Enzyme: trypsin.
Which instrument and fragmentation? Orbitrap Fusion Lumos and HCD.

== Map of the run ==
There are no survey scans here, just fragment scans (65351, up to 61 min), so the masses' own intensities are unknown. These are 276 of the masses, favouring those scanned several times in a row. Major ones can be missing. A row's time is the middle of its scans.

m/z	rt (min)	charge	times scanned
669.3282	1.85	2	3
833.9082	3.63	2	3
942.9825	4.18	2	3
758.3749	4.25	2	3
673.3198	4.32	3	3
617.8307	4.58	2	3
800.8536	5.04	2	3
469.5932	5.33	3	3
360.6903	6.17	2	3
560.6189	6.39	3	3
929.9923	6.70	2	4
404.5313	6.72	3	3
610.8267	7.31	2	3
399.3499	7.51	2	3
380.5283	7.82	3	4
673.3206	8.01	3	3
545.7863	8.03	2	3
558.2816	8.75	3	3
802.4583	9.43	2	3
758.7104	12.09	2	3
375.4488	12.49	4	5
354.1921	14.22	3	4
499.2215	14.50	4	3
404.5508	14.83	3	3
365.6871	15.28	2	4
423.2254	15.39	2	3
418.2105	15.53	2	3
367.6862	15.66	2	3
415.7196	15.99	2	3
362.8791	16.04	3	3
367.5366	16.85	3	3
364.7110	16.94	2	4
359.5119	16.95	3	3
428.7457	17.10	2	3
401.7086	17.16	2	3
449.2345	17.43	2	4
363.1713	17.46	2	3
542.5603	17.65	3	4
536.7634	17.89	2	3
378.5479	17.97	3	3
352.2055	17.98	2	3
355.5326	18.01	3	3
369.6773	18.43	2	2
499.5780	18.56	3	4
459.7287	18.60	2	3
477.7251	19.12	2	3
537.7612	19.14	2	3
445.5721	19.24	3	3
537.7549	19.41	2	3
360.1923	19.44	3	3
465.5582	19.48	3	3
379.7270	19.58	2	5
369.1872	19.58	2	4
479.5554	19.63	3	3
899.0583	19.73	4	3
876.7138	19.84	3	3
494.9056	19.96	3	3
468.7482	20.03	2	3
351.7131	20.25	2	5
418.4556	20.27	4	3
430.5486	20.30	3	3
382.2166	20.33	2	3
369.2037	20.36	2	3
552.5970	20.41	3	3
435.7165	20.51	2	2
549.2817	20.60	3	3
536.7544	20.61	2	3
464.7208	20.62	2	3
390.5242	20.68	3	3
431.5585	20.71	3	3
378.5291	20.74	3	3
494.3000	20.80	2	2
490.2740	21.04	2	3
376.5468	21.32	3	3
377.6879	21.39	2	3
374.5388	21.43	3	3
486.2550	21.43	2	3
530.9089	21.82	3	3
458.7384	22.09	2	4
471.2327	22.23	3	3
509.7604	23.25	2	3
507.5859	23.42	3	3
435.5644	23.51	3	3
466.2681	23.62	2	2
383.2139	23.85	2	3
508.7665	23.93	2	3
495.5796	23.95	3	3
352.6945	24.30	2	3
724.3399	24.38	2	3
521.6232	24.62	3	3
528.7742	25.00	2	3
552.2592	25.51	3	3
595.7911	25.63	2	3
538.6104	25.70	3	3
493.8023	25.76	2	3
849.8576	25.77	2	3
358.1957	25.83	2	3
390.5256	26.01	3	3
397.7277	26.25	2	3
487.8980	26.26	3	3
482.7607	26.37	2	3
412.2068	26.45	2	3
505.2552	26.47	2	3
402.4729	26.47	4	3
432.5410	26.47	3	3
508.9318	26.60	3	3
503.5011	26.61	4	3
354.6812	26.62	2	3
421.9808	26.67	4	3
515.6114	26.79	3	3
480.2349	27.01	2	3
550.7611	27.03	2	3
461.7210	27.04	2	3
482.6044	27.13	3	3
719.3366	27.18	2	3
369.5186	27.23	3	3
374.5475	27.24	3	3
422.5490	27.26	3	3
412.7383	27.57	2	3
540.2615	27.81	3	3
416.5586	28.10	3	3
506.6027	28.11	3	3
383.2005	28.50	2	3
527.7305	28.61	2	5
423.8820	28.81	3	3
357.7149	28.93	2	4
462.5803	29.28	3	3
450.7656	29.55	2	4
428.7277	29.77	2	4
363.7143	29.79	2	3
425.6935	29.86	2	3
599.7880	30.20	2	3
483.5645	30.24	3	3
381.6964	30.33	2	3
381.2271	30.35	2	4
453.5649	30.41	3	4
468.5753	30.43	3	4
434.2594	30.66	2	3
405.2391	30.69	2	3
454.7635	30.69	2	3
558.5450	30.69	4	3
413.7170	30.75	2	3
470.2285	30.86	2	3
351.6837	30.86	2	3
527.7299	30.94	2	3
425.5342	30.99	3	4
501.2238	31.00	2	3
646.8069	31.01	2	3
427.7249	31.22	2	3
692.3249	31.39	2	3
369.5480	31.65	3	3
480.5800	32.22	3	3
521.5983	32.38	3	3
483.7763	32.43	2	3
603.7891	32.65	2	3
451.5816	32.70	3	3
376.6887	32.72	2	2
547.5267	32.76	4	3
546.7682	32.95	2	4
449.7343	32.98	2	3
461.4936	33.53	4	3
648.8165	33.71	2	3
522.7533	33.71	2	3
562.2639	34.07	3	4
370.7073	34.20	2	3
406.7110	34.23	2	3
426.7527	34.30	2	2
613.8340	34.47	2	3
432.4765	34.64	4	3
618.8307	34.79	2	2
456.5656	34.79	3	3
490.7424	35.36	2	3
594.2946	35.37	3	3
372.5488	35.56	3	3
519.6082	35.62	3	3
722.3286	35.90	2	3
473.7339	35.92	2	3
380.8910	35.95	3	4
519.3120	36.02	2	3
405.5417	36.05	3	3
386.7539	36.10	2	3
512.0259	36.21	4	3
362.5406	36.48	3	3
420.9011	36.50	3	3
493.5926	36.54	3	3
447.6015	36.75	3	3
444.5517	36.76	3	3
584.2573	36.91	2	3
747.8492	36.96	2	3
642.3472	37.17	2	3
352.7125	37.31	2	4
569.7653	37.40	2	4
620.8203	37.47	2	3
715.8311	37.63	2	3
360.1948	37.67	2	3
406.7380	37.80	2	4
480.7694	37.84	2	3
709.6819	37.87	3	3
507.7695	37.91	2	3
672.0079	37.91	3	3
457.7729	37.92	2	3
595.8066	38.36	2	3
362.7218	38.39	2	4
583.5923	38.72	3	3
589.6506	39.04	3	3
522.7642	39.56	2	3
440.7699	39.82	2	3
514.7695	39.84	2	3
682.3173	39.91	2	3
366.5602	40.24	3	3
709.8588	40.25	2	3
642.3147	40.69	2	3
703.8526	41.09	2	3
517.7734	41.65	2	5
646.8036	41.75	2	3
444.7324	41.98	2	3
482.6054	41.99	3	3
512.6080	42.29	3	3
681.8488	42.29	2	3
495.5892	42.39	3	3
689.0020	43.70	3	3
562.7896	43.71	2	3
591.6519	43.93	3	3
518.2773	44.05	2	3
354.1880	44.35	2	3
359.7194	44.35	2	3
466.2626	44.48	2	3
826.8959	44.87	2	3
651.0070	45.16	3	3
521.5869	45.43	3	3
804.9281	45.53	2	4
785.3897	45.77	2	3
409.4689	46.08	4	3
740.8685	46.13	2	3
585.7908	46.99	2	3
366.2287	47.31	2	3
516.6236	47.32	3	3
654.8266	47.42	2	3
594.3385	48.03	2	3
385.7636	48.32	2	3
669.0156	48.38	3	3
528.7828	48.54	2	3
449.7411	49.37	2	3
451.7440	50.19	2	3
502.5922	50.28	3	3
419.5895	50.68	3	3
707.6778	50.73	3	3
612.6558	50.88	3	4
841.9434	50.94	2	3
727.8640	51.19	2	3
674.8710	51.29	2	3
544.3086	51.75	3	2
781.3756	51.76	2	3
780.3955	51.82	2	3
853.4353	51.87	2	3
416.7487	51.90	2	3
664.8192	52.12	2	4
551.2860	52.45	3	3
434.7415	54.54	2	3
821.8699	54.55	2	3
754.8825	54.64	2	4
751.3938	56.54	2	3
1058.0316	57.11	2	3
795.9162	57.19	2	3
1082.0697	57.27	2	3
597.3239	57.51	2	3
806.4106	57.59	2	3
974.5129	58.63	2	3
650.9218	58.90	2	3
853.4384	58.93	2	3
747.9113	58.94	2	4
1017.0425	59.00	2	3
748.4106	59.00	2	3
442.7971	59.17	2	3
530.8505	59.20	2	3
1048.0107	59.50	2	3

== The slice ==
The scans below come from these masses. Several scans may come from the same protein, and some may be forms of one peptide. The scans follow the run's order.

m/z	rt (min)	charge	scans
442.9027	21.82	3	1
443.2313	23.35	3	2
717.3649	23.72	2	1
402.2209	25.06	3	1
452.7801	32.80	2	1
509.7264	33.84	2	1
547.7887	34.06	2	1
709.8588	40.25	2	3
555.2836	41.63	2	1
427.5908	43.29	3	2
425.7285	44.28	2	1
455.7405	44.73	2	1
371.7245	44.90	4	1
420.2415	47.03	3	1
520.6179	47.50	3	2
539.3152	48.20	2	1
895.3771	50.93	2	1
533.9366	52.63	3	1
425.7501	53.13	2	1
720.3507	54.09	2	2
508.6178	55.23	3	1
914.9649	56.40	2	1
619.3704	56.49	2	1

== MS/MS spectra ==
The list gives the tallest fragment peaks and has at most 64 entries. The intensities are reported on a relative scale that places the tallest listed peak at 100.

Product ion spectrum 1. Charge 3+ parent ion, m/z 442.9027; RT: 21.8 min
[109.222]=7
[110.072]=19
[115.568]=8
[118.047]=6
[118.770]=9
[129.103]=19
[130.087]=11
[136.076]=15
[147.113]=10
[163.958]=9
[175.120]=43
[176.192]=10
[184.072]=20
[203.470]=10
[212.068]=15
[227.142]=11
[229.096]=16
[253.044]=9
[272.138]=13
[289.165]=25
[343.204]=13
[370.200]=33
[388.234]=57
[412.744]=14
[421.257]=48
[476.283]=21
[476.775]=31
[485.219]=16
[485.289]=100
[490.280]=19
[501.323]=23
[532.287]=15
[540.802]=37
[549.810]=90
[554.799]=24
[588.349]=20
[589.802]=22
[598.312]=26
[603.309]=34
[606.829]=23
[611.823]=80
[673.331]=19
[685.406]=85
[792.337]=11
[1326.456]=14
Peptide call: NNEQRPSLVNR - 99%
Peak identities:
485.289  y8^2+
549.810  y9^2+
685.406  y6
388.234  y3
421.257  y7^2+
175.120  y1
540.802  y9-18^2+
476.775  y8-17^2+
598.312  y10-17^2+
289.165  y2
606.829  y10^2+
501.323  y4
476.283  y8-18^2+
588.349  y5
229.096  b2
212.068  b2-17
412.744  y7-17^2+
343.204  y6^2+
272.138  y2-17

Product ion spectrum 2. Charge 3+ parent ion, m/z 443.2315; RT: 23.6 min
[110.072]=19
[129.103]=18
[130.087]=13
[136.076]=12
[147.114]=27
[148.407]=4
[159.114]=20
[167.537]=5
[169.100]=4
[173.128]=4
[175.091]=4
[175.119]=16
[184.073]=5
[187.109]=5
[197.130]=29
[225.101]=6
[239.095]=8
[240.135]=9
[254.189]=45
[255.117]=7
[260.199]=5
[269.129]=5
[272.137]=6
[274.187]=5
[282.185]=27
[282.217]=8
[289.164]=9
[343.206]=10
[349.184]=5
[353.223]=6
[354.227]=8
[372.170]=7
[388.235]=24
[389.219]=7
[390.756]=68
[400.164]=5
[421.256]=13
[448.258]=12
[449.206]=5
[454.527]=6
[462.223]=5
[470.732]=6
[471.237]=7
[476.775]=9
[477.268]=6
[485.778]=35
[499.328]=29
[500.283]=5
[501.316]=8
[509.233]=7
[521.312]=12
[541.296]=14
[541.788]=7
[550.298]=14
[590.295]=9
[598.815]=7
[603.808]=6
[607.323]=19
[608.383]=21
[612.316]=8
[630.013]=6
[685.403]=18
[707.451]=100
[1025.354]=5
Against scan 1, this peptide measures about 0.99 Da heavier. Shared peaks include that scan's y1, y2, y3, y4, y6, y6^2+ and y7^2+. Moved by the same mass, divided by the ion's charge: that scan's y8^2+ to 485.778, y9^2+ to 550.298, y10^2+ to 607.323.
Peptide call: NNEQ[Deamidated]RPSLVNR - 99%
Peak identities:
485.778  y8^2+
388.235  y3
607.323  y10^2+
685.403  y6
175.119  y1
550.298  y9^2+
541.296  y9-18^2+
421.256  y7^2+
343.206  y6^2+
289.164  y2
476.775  y8-18^2+
501.316  y4
471.237  b8^2+ isotope
598.815  y10-17^2+
541.788  y9-17^2+
272.137  y2-17
477.268  y8-17^2+
470.732  b8^2+
462.223  b8-17^2+

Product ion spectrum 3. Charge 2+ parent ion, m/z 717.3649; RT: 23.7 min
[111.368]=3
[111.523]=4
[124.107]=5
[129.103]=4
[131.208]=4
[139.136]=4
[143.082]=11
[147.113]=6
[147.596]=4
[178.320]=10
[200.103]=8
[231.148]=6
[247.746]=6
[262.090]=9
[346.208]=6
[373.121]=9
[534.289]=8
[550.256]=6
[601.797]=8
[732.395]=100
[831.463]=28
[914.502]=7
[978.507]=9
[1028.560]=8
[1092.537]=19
Peptide call: AAAQNM[Oxidation]VPTSTGAAK - 99%
Peak identities:
732.395  y8
831.463  y9
1092.537  y11
143.082  b2
978.507  y10
534.289  y6
200.103  int AQ
601.797  y12-18^2+
914.502  y10-64
346.208  y4
147.113  y1
129.103  y1-18

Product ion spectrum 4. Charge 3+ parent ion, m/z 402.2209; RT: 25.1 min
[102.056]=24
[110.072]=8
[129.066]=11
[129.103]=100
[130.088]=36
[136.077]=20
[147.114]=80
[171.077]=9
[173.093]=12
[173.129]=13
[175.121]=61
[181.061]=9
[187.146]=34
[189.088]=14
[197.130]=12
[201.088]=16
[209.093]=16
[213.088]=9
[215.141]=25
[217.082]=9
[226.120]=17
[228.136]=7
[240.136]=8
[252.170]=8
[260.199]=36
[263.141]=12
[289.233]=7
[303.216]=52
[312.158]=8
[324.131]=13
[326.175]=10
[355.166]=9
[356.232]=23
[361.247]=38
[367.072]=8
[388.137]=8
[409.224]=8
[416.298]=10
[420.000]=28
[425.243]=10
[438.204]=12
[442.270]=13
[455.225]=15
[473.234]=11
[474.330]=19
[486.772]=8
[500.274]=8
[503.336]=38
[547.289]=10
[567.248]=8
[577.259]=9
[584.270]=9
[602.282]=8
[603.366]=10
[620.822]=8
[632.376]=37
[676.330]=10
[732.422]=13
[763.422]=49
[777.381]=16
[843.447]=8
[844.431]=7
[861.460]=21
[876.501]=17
Peptide call: TNKEQ[Deamidated]EITIK - 99%
Peak identities:
129.103  y1-18
147.114  y1
361.247  y3
130.088  y1-17
260.199  y2
102.056  imm. E
861.460  y7
474.330  y4
455.225  b4-18
732.422  y6
473.234  b4
603.366  y5
584.270  b5-18
843.447  y7-18
388.137  int EQ[Deamidated]E
602.282  b5
486.772  y8-17^2+
844.431  y7-17

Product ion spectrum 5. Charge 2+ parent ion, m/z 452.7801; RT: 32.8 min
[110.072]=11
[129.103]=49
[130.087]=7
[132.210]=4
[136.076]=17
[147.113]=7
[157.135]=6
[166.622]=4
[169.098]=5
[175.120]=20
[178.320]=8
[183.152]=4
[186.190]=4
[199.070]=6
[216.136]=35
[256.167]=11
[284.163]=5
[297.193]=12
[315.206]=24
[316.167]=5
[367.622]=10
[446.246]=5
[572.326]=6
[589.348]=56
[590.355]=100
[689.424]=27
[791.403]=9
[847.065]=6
Peptide call: KSVVESKK - 40%
Peak identities:
590.355  y5
129.103  y1-18
216.136  b2
689.424  y6
315.206  b3
297.193  b3-18
147.113  y1
130.087  y1-17

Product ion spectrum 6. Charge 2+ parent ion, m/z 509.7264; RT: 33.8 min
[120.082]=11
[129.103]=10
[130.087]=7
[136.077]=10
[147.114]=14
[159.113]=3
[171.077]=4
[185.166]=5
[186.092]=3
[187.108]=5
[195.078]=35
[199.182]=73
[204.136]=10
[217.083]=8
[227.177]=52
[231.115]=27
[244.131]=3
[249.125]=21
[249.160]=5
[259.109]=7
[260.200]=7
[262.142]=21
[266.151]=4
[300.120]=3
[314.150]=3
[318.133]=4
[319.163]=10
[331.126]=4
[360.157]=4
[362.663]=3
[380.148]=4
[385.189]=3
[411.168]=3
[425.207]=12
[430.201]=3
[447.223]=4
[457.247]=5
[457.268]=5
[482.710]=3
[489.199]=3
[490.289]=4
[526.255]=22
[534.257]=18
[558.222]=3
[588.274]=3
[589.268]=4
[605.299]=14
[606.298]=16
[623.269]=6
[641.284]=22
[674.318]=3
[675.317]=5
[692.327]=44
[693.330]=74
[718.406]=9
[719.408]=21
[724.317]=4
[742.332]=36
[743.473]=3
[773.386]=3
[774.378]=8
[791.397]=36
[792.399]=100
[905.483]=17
Peptide call: EFTDTYDK - 99%
Peak identities:
742.332  y6
641.284  y5
526.255  y4
249.125  a2
262.142  y2
147.114  y1
425.207  y3
120.082  imm. F
129.103  y1-18
136.077  imm. Y
130.087  y1-17
259.109  b2-18
623.269  y5-18
360.157  b3-18
318.133  int TDT
724.317  y6-18
380.148  int DTY
362.663  y6-18^2+
300.120  int TDT-18
244.131  y2-18

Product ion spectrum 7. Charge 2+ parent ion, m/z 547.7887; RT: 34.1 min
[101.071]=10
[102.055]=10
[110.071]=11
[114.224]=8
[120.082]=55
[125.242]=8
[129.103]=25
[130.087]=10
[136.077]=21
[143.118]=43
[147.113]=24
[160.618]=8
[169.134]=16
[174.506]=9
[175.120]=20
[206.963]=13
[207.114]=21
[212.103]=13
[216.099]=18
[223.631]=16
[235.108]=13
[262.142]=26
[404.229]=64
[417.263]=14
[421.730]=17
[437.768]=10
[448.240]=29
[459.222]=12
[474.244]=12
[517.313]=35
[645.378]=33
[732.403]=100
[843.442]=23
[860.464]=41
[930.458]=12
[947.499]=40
Peptide call: FSQSQLGTAR - 99%
Peak identities:
732.403  y7
404.229  y4
120.082  imm. F
860.464  y8
947.499  y9
517.313  y5
645.378  y6
843.442  y8-17
207.114  a2
175.120  y1
216.099  int SQ
421.730  y8-18^2+
235.108  b2
930.458  y9-17
474.244  y9^2+
101.071  imm. Q

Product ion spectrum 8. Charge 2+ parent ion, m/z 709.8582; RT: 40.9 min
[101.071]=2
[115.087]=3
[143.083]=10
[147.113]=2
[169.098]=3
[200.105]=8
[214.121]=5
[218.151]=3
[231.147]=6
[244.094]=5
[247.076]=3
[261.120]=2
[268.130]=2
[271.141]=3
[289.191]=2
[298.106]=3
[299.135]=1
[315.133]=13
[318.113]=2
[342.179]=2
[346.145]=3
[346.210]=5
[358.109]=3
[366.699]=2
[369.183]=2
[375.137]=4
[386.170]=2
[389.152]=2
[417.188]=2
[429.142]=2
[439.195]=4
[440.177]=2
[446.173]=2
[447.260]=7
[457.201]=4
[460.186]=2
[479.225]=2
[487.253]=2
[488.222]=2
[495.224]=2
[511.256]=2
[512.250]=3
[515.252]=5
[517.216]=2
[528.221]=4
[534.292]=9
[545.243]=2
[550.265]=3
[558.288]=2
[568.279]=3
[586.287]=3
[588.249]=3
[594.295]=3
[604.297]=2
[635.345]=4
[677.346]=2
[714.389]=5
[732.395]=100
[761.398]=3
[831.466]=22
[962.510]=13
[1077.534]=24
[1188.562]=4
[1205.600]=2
Compared with scan 3, this peptide measures about 15.01 Da lighter. Shared peaks include scan 3's b2, y1, y4, y6, y8 and y9. Moved by the same mass: that scan's y11 to 1077.534.
Peptide call: AAAQN[Deamidated]MVPTSTGAAK - 99%
Peak identities:
732.395  y8
1077.534  y11
831.466  y9
962.510  y10
315.133  int AQN[Deamidated]
143.083  b2
534.292  y6
200.105  int AQ
447.260  y5
214.121  b3
346.210  y4
714.389  y8-18
244.094  int QN[Deamidated]
515.252  int PTSTGA
375.137  int QN[Deamidated]M
457.201  b5
1188.562  y12-17
635.345  y7
439.195  b5-18
588.249  b6
346.145  int N[Deamidated]MV
594.295  y12-18^2+
115.087  a2
247.076  int N[Deamidated]M
271.141  int AAQ
218.151  y2
1205.600  y12
386.170  int AAQN[Deamidated]
366.699  y8^2+
440.177  b5-17
289.191  y3
101.071  imm. Q
342.179  b4
446.173  int AQN[Deamidated]M
147.113  y1

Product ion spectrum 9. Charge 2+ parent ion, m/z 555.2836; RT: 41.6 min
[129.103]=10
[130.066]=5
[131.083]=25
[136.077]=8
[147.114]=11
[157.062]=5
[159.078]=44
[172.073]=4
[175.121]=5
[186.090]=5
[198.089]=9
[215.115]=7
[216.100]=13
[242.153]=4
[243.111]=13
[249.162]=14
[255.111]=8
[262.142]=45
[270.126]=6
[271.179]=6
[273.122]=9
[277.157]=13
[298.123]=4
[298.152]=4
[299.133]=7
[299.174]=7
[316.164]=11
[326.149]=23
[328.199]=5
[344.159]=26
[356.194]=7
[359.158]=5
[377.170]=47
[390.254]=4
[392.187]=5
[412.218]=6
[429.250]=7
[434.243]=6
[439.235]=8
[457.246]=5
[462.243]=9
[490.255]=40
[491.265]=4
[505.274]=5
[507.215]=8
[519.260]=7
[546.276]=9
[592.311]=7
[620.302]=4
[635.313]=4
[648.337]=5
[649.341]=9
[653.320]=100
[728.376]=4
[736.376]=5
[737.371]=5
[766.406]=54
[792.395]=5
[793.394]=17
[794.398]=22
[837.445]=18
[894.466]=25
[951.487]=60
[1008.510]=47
Peptide call: TGGGAIYIDDK - 99%
Peak identities:
653.320  y5
951.487  y9
766.406  y6
1008.510  y10
377.170  y3
262.142  y2
159.078  b2
490.255  y4
344.159  b5
131.083  a2
894.466  y8
326.149  b5-18
837.445  y7
249.162  int IY-28
277.157  int IY
243.111  int GGGA
216.100  b3
147.114  y1
316.164  a5
129.103  y1-18
273.122  b4
198.089  b3-18
546.276  precursor-18^2+
507.215  int YIDD
136.077  imm. Y
439.235  b6-18
255.111  b4-18
429.250  a6
299.174  int GGAI
457.246  b6
186.090  int GGA
359.158  y3-18
505.274  int IYID
392.187  int YID
635.313  y5-18
242.153  int GAI
172.073  int GGG

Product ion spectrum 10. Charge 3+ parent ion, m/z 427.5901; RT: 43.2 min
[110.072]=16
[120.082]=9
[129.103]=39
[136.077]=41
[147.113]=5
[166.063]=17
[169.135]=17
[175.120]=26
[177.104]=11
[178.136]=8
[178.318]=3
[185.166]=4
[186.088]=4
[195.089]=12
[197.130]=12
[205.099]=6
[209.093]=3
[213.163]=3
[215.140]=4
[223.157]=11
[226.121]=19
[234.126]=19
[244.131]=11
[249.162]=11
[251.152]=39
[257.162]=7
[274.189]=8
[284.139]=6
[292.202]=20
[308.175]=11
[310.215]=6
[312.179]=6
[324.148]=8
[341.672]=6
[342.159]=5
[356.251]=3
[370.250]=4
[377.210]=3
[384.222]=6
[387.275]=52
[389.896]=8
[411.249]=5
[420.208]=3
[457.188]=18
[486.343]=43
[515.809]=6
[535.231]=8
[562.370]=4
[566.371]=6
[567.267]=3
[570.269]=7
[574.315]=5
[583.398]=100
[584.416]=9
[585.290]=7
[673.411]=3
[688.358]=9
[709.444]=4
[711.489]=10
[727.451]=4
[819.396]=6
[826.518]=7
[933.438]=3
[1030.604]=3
Peptide call: LHGFDKPVIVR - 99%
Peak identities:
583.398  y5
387.275  y3
486.343  y4
251.152  b2
175.120  y1
292.202  y5^2+
457.188  int HGFD
169.135  int PV-28
110.072  imm. H
197.130  int PV
195.089  int HG
244.131  int DK
177.104  int GF-28
223.157  a2
308.175  b3
711.489  y6
120.082  imm. F
389.896  y10^3+
274.189  y2
257.162  y2-17
570.269  b5
826.518  y7
515.809  y9^2+
310.215  int PVI
205.099  int GF
566.371  y5-17
342.159  int HGF
370.250  y3-17
185.166  int VI-28
213.163  int VI
356.251  y6^2+
1030.604  y9

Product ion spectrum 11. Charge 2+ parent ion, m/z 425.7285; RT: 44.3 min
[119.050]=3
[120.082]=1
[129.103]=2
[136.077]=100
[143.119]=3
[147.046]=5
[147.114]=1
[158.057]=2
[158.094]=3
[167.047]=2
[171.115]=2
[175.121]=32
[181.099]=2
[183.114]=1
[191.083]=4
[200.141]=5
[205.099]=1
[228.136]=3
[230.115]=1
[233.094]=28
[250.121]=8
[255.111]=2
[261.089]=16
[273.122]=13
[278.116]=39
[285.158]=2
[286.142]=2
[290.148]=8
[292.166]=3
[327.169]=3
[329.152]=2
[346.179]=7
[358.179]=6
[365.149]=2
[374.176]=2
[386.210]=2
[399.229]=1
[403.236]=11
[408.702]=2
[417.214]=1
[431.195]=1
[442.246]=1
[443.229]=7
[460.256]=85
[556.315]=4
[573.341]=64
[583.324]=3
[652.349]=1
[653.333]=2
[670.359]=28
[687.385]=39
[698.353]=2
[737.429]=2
Peptide call: YNIGIDR - 99%
Peak identities:
136.077  imm. Y
460.256  y4
573.341  y5
687.385  y6
278.116  b2
175.121  y1
670.359  y6-17
261.089  b2-17
273.122  y2-17
403.236  y3
290.148  y2
250.121  a2
443.229  y4-17
200.141  int NI-28
556.315  y5-17
158.094  y1-17
228.136  int NI
143.119  int IG-28
171.115  int IG
386.210  y3-17
285.158  int NIG
286.142  int GID
374.176  b3-17
399.229  int IGID
417.214  precursor-17^2+
431.195  b4-17
442.246  y4-18

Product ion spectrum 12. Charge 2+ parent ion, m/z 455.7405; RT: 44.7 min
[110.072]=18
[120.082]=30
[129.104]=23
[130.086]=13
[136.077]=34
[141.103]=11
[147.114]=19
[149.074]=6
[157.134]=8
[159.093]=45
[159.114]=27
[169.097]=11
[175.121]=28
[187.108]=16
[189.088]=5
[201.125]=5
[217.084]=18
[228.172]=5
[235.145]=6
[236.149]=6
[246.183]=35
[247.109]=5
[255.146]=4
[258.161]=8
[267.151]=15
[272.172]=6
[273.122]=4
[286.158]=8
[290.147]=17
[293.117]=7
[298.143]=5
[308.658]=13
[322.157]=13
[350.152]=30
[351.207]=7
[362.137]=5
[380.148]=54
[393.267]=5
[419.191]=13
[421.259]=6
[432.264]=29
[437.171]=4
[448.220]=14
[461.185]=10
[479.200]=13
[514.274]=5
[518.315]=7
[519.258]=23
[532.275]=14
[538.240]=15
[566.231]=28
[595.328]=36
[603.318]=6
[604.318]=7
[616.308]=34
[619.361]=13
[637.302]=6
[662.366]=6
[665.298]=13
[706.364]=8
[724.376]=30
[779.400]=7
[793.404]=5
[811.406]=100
Peptide call: WYTDVVK - 95%
Peak identities:
380.148  int YTD
159.093  imm. W
246.183  y2
136.077  imm. Y
350.152  b2
566.231  b4
129.104  y1-18
147.114  y1
665.298  b5
322.157  a2
130.086  y1-17
637.302  a5
228.172  y2-18
362.137  int YTD-18

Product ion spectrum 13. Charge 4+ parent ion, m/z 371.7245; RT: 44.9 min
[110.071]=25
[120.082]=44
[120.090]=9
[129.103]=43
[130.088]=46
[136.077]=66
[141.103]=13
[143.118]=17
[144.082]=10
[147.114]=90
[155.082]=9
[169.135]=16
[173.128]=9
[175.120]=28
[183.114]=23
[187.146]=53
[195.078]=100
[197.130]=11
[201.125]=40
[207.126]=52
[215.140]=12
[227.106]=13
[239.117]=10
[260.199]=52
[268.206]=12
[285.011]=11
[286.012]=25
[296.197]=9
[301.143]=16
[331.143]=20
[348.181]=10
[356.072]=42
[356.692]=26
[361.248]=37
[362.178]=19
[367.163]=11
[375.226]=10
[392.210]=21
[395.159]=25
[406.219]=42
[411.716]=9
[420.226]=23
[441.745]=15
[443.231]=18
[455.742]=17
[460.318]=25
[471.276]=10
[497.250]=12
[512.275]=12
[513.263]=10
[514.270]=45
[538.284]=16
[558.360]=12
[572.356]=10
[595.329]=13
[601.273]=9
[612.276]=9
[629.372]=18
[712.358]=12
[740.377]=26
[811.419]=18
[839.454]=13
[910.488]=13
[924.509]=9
Peptide call: KDRNPEVALVTIK selected as M+1 - 99%
Peak identities:
147.114  y1
260.199  y2
130.088  y1-17
129.103  y1-18
361.248  y3
740.377  b6
460.318  y4
420.226  b7^2+
362.178  b6-17^2+
455.742  b8^2+
227.106  b2-17
910.488  b8
839.454  b7
497.250  b4-17
411.716  b7-17^2+

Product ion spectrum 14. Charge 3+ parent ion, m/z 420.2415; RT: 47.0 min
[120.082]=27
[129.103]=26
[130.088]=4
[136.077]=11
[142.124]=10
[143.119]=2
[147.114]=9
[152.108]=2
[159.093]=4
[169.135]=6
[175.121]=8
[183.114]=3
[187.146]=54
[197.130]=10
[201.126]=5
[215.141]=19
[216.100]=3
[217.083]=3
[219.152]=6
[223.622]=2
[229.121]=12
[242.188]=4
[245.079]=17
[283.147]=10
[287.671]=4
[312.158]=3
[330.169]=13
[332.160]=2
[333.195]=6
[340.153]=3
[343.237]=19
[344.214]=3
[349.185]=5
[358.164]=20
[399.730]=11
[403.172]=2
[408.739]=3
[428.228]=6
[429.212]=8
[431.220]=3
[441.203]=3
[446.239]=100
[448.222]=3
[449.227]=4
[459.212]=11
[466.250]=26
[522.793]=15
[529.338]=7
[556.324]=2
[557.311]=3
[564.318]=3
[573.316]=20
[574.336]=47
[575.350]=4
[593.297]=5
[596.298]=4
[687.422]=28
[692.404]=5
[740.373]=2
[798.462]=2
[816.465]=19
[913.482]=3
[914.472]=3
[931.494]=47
Peptide call: ITLDEIKPSSR - 99%
Peak identities:
446.239  y4
187.146  a2
574.336  y5
931.494  y8
687.422  y6
466.250  y8^2+
358.164  int LDE
573.316  y10^2+
215.141  b2
816.465  y7
245.079  int DE
522.793  y9^2+
330.169  int TLD
229.121  int LD
399.730  y7-18^2+
459.212  int TLDE
197.130  b2-18
429.212  y4-17
175.121  y1
428.228  y4-18
201.126  int LD-28
349.185  y3
242.188  int IK
287.671  y5^2+
913.482  y8-18
312.158  int TLD-18
408.739  y7^2+
340.153  int LDE-18
557.311  y5-17
914.472  y8-17
344.214  y6^2+
217.083  int DE-28
798.462  y7-18
556.324  y5-18
332.160  y3-17
223.622  y4^2+

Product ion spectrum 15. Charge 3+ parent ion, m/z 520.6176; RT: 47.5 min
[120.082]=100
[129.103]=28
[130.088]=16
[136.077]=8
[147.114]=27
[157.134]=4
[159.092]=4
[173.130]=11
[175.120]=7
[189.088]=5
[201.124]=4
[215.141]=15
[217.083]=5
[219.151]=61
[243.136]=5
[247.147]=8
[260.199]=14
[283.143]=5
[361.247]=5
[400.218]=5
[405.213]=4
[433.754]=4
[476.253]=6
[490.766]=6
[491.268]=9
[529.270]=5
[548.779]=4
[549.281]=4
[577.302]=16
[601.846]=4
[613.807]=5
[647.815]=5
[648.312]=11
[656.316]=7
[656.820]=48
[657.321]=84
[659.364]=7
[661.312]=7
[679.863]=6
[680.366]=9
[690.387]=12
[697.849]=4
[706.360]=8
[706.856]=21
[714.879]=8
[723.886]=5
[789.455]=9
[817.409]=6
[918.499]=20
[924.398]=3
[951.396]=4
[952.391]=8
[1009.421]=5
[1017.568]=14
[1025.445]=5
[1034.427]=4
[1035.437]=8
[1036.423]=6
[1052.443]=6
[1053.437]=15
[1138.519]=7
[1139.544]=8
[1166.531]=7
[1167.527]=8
Peptide call: IEN[Deamidated]GKVEVLTATER - 99%
Peak identities:
918.499  y8
577.302  y5
215.141  a2
1017.568  y9
690.387  y6
789.455  y7
714.879  y13-18^2+
175.120  y1
659.364  y12^2+
476.253  y4
723.886  y13^2+
243.136  b2
601.846  y11^2+
405.213  y3

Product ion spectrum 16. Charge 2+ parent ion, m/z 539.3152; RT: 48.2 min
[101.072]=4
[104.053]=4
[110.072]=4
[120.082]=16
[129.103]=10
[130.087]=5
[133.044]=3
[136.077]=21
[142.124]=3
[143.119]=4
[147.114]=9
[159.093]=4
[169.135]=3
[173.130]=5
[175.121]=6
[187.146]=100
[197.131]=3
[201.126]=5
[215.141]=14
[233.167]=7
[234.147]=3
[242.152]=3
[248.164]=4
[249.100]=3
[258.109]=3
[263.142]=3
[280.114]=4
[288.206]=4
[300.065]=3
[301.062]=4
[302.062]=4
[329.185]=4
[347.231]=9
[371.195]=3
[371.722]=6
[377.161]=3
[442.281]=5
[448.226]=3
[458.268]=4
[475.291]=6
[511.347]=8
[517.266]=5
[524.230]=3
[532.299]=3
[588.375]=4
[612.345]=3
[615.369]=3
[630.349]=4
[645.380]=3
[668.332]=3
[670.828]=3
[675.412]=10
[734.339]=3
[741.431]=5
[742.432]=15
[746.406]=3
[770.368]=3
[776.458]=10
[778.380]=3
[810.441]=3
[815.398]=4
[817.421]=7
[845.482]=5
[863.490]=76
Peptide call: SITTSLQLSK - 90%
Peak identities:
776.458  y7
675.412  y6
129.103  y1-18
147.114  y1
347.231  y3
475.291  y4
173.130  a2
130.087  y1-17
201.126  b2
101.072  imm. Q
458.268  y4-17
588.375  y5
234.147  y2

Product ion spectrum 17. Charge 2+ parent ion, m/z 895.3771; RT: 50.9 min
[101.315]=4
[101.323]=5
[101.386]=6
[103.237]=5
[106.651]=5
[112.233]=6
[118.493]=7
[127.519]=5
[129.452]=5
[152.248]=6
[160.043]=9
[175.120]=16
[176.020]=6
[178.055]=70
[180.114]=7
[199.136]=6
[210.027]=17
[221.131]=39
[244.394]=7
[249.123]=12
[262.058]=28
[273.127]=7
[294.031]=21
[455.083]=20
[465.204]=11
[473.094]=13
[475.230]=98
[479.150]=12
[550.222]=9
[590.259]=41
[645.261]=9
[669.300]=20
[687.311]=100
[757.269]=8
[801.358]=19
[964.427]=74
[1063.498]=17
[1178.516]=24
Peptide call: TFDTM[Oxidation]DVYNPDGQDR - 99%
Peak identities:
687.311  y6
475.230  y4
964.427  y8
590.259  y5
221.131  a2
1178.516  y10
669.300  y6-18
801.358  y7
1063.498  y9
175.120  y1
479.150  int DTM[Oxidation]D
249.123  b2
465.204  b4
273.127  y2-17

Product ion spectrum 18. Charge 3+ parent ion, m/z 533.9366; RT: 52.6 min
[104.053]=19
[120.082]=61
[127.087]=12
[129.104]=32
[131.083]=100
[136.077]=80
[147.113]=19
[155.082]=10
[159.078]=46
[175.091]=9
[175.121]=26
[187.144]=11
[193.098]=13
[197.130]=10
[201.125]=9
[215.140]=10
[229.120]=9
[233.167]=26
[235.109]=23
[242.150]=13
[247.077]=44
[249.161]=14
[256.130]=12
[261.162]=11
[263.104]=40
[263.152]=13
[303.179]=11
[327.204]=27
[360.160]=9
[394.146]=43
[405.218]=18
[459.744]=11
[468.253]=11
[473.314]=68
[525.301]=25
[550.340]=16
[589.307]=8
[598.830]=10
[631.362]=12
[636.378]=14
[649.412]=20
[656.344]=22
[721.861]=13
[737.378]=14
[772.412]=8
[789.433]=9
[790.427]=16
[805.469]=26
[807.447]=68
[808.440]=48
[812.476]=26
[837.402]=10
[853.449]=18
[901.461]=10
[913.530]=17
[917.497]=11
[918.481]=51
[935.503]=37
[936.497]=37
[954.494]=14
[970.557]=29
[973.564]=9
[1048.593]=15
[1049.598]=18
Peptide call: SAMDFIQGNYPTKK - 99%
Peak identities:
131.083  a2
136.077  imm. Y
807.447  y7
473.314  y4
120.082  imm. F
918.481  y8-17
159.078  b2
247.077  int MD
394.146  int MDF
263.104  int DF
935.503  y8
129.104  y1-18
327.204  int PTK
233.167  int FI-28
235.109  int DF-28
147.113  y1
104.053  imm. M
1049.598  y9 isotope
790.427  y7-17
1048.593  y9
636.378  y5
242.150  int IQ
459.744  y8-17^2+
468.253  y8^2+
261.162  int FI
917.497  y8-18
789.433  y7-18

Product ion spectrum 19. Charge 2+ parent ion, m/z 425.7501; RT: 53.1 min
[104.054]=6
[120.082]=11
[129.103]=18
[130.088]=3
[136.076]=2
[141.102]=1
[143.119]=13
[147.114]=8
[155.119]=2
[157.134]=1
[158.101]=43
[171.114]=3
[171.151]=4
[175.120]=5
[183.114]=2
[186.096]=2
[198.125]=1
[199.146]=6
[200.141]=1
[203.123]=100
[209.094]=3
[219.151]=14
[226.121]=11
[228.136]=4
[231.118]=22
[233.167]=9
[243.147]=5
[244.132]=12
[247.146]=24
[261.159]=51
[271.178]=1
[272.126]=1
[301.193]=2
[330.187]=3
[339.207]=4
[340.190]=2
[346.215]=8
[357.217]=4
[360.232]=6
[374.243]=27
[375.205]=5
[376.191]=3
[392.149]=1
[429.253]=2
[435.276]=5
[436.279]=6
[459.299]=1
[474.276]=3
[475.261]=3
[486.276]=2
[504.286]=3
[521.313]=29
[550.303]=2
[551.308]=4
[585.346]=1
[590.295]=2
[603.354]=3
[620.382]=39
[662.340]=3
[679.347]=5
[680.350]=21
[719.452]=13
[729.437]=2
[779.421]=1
Peptide call: MVVFLNK - 99%
Peak identities:
203.123  a2
261.159  y2
620.382  y5
521.313  y4
374.243  y3
247.146  int VF
231.118  b2
129.103  y1-18
219.151  int VF-28
719.452  y6
244.132  y2-17
120.082  imm. F
147.114  y1
346.215  int VVF
360.232  y6^2+
199.146  int VV
104.054  imm. M
375.205  int FLN
243.147  y2-18
228.136  int LN
357.217  y3-17
171.151  int VV-28
130.088  y1-17
504.286  y4-17
603.354  y5-17
330.187  b3
474.276  int VFLN
459.299  int VVFL
200.141  int LN-28

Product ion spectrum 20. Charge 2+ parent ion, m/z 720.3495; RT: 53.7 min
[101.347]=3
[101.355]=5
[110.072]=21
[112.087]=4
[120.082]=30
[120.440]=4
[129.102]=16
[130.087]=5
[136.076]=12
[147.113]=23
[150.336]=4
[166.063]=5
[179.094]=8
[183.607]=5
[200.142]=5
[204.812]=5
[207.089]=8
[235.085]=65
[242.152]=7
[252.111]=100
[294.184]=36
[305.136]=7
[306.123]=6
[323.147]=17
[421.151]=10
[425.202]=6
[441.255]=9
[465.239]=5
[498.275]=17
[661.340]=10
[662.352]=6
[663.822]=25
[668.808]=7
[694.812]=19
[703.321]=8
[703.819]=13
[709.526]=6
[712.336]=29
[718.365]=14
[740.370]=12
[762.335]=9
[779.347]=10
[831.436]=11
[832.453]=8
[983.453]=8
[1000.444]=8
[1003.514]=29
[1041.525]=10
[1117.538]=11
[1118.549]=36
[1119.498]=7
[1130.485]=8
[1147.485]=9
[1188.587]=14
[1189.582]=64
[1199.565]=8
Peptide call: NHADGNLGYGFFK - 90%
Peak identities:
252.111  b2
235.085  b2-17
294.184  y2
120.082  imm. F
147.113  y1
110.072  imm. H
498.275  y4
323.147  b3
129.102  y1-18
1188.587  y11
718.365  y6
136.076  imm. Y
831.436  y7
1117.538  y10
779.347  b8
661.340  y5
421.151  b4-17
762.335  b8-17
441.255  y3
305.136  b3-18
306.123  b3-17
130.087  y1-17

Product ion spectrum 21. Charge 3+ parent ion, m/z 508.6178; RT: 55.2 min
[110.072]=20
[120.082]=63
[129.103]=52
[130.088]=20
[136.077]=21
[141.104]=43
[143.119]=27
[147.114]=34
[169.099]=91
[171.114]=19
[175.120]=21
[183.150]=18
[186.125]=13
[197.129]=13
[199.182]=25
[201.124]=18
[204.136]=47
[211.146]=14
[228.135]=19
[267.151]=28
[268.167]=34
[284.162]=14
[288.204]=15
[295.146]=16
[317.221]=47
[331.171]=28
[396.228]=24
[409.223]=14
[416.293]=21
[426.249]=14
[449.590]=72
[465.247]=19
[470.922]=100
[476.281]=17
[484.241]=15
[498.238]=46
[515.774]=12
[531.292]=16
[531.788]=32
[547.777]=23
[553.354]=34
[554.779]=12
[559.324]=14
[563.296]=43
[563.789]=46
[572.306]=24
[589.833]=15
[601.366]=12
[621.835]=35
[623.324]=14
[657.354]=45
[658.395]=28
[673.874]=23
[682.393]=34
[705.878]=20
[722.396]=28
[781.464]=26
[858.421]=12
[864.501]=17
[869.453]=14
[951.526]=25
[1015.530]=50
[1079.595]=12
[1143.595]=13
Peptide call: IPAVQSM[Oxidation]VEHVLGK - 99%
Peak identities:
470.922  y13^3+
129.103  y1-18
1015.530  y9
204.136  y2
317.221  y3
563.789  y10-17^2+
657.354  y12^2+
563.296  y10-18^2+
621.835  y11^2+
553.354  y5
682.393  y6
268.167  int PAV
147.114  y1
781.464  y7
572.306  y10^2+
396.228  int PAVQ
416.293  y4
110.072  imm. H
130.088  y1-17
705.878  y13^2+
465.247  int VEHV
183.150  a2
864.501  y8-64
589.833  y11-64^2+
211.146  b2
1143.595  y10
186.125  y2-18
554.779  b10^2+
1079.595  y10-64

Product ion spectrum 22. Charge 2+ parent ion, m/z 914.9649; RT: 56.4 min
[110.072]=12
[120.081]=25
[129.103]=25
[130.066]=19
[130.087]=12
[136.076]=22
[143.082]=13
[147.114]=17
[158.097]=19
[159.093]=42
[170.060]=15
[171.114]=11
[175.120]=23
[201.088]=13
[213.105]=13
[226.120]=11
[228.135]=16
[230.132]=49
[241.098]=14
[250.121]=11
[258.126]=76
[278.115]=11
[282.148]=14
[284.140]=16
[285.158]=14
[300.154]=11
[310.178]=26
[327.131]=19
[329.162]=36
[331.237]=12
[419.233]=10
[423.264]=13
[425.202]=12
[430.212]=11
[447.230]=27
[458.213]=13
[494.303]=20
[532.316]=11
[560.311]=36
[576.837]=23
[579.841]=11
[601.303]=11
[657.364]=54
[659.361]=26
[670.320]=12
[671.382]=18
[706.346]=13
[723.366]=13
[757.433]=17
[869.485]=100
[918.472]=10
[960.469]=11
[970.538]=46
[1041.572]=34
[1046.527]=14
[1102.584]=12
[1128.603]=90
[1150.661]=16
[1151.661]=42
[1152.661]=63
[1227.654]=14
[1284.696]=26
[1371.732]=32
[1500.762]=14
Peptide call: WAAESGVSATPTTFIYK - 99%
Peak identities:
869.485  y7
1128.603  y10
258.126  b2
230.132  a2
970.538  y8
159.093  imm. W
329.162  b3
560.311  int PTTFI
1041.572  y9
1371.732  y13
447.230  int PTTF
1284.696  y12
310.178  y2
120.081  imm. F
129.103  y1-18
136.076  imm. Y
671.382  y5
147.114  y1
1500.762  y14
201.088  int AE
458.213  b4
143.082  int AA
423.264  y3
130.087  y1-17
430.212  a4

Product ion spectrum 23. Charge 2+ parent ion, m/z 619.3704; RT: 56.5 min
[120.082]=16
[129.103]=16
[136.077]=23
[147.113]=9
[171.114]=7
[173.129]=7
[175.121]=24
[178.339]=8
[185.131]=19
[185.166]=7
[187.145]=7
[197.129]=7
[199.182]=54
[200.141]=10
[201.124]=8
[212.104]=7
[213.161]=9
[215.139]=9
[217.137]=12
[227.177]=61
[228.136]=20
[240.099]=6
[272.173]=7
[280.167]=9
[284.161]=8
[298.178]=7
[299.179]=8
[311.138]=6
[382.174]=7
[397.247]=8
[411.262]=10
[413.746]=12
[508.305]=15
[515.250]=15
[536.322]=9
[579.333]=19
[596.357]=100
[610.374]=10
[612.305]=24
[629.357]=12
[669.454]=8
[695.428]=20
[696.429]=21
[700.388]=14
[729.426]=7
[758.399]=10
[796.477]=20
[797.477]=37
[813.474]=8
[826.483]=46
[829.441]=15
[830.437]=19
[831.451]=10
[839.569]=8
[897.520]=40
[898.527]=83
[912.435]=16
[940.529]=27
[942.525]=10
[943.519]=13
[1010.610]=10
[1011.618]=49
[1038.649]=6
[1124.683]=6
Peptide call: IAINPGSISLPR - 85%
Peak identities:
826.483  y8
940.529  y9
175.121  y1
185.131  b2
413.746  y8^2+
610.374  precursor-18^2+
272.173  y2
729.426  y7
Likely interfering peptide: IGGVQQDTILAEGLHFR, 3+, precursor 618.67. Ions: b2 171.114, b3 228.136, y5 629.357, y6 758.399, y7 829.441, y8 942.525

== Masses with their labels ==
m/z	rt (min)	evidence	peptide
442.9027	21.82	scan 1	NNEQRPSLVNR
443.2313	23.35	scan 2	NNEQ[Deamidated]RPSLVNR
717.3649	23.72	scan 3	AAAQNM[Oxidation]VPTSTGAAK
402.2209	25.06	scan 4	TNKEQ[Deamidated]EITIK
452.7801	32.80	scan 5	KSVVESKK (only a guess)
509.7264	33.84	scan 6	EFTDTYDK
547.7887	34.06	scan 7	FSQSQLGTAR
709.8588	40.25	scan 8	AAAQN[Deamidated]MVPTSTGAAK
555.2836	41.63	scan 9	TGGGAIYIDDK
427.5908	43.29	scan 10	LHGFDKPVIVR
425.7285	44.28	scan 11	YNIGIDR
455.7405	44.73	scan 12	WYTDVVK
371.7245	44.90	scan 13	KDRNPEVALVTIK selected as M+1
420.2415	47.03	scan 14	ITLDEIKPSSR
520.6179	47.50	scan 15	IEN[Deamidated]GKVEVLTATER
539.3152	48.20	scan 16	SITTSLQLSK
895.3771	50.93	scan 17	TFDTM[Oxidation]DVYNPDGQDR
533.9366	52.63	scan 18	SAMDFIQGNYPTKK
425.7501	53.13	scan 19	MVVFLNK
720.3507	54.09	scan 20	NHADGNLGYGFFK
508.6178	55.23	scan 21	IPAVQSM[Oxidation]VEHVLGK
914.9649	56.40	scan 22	WAAESGVSATPTTFIYK
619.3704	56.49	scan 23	IAINPGSISLPR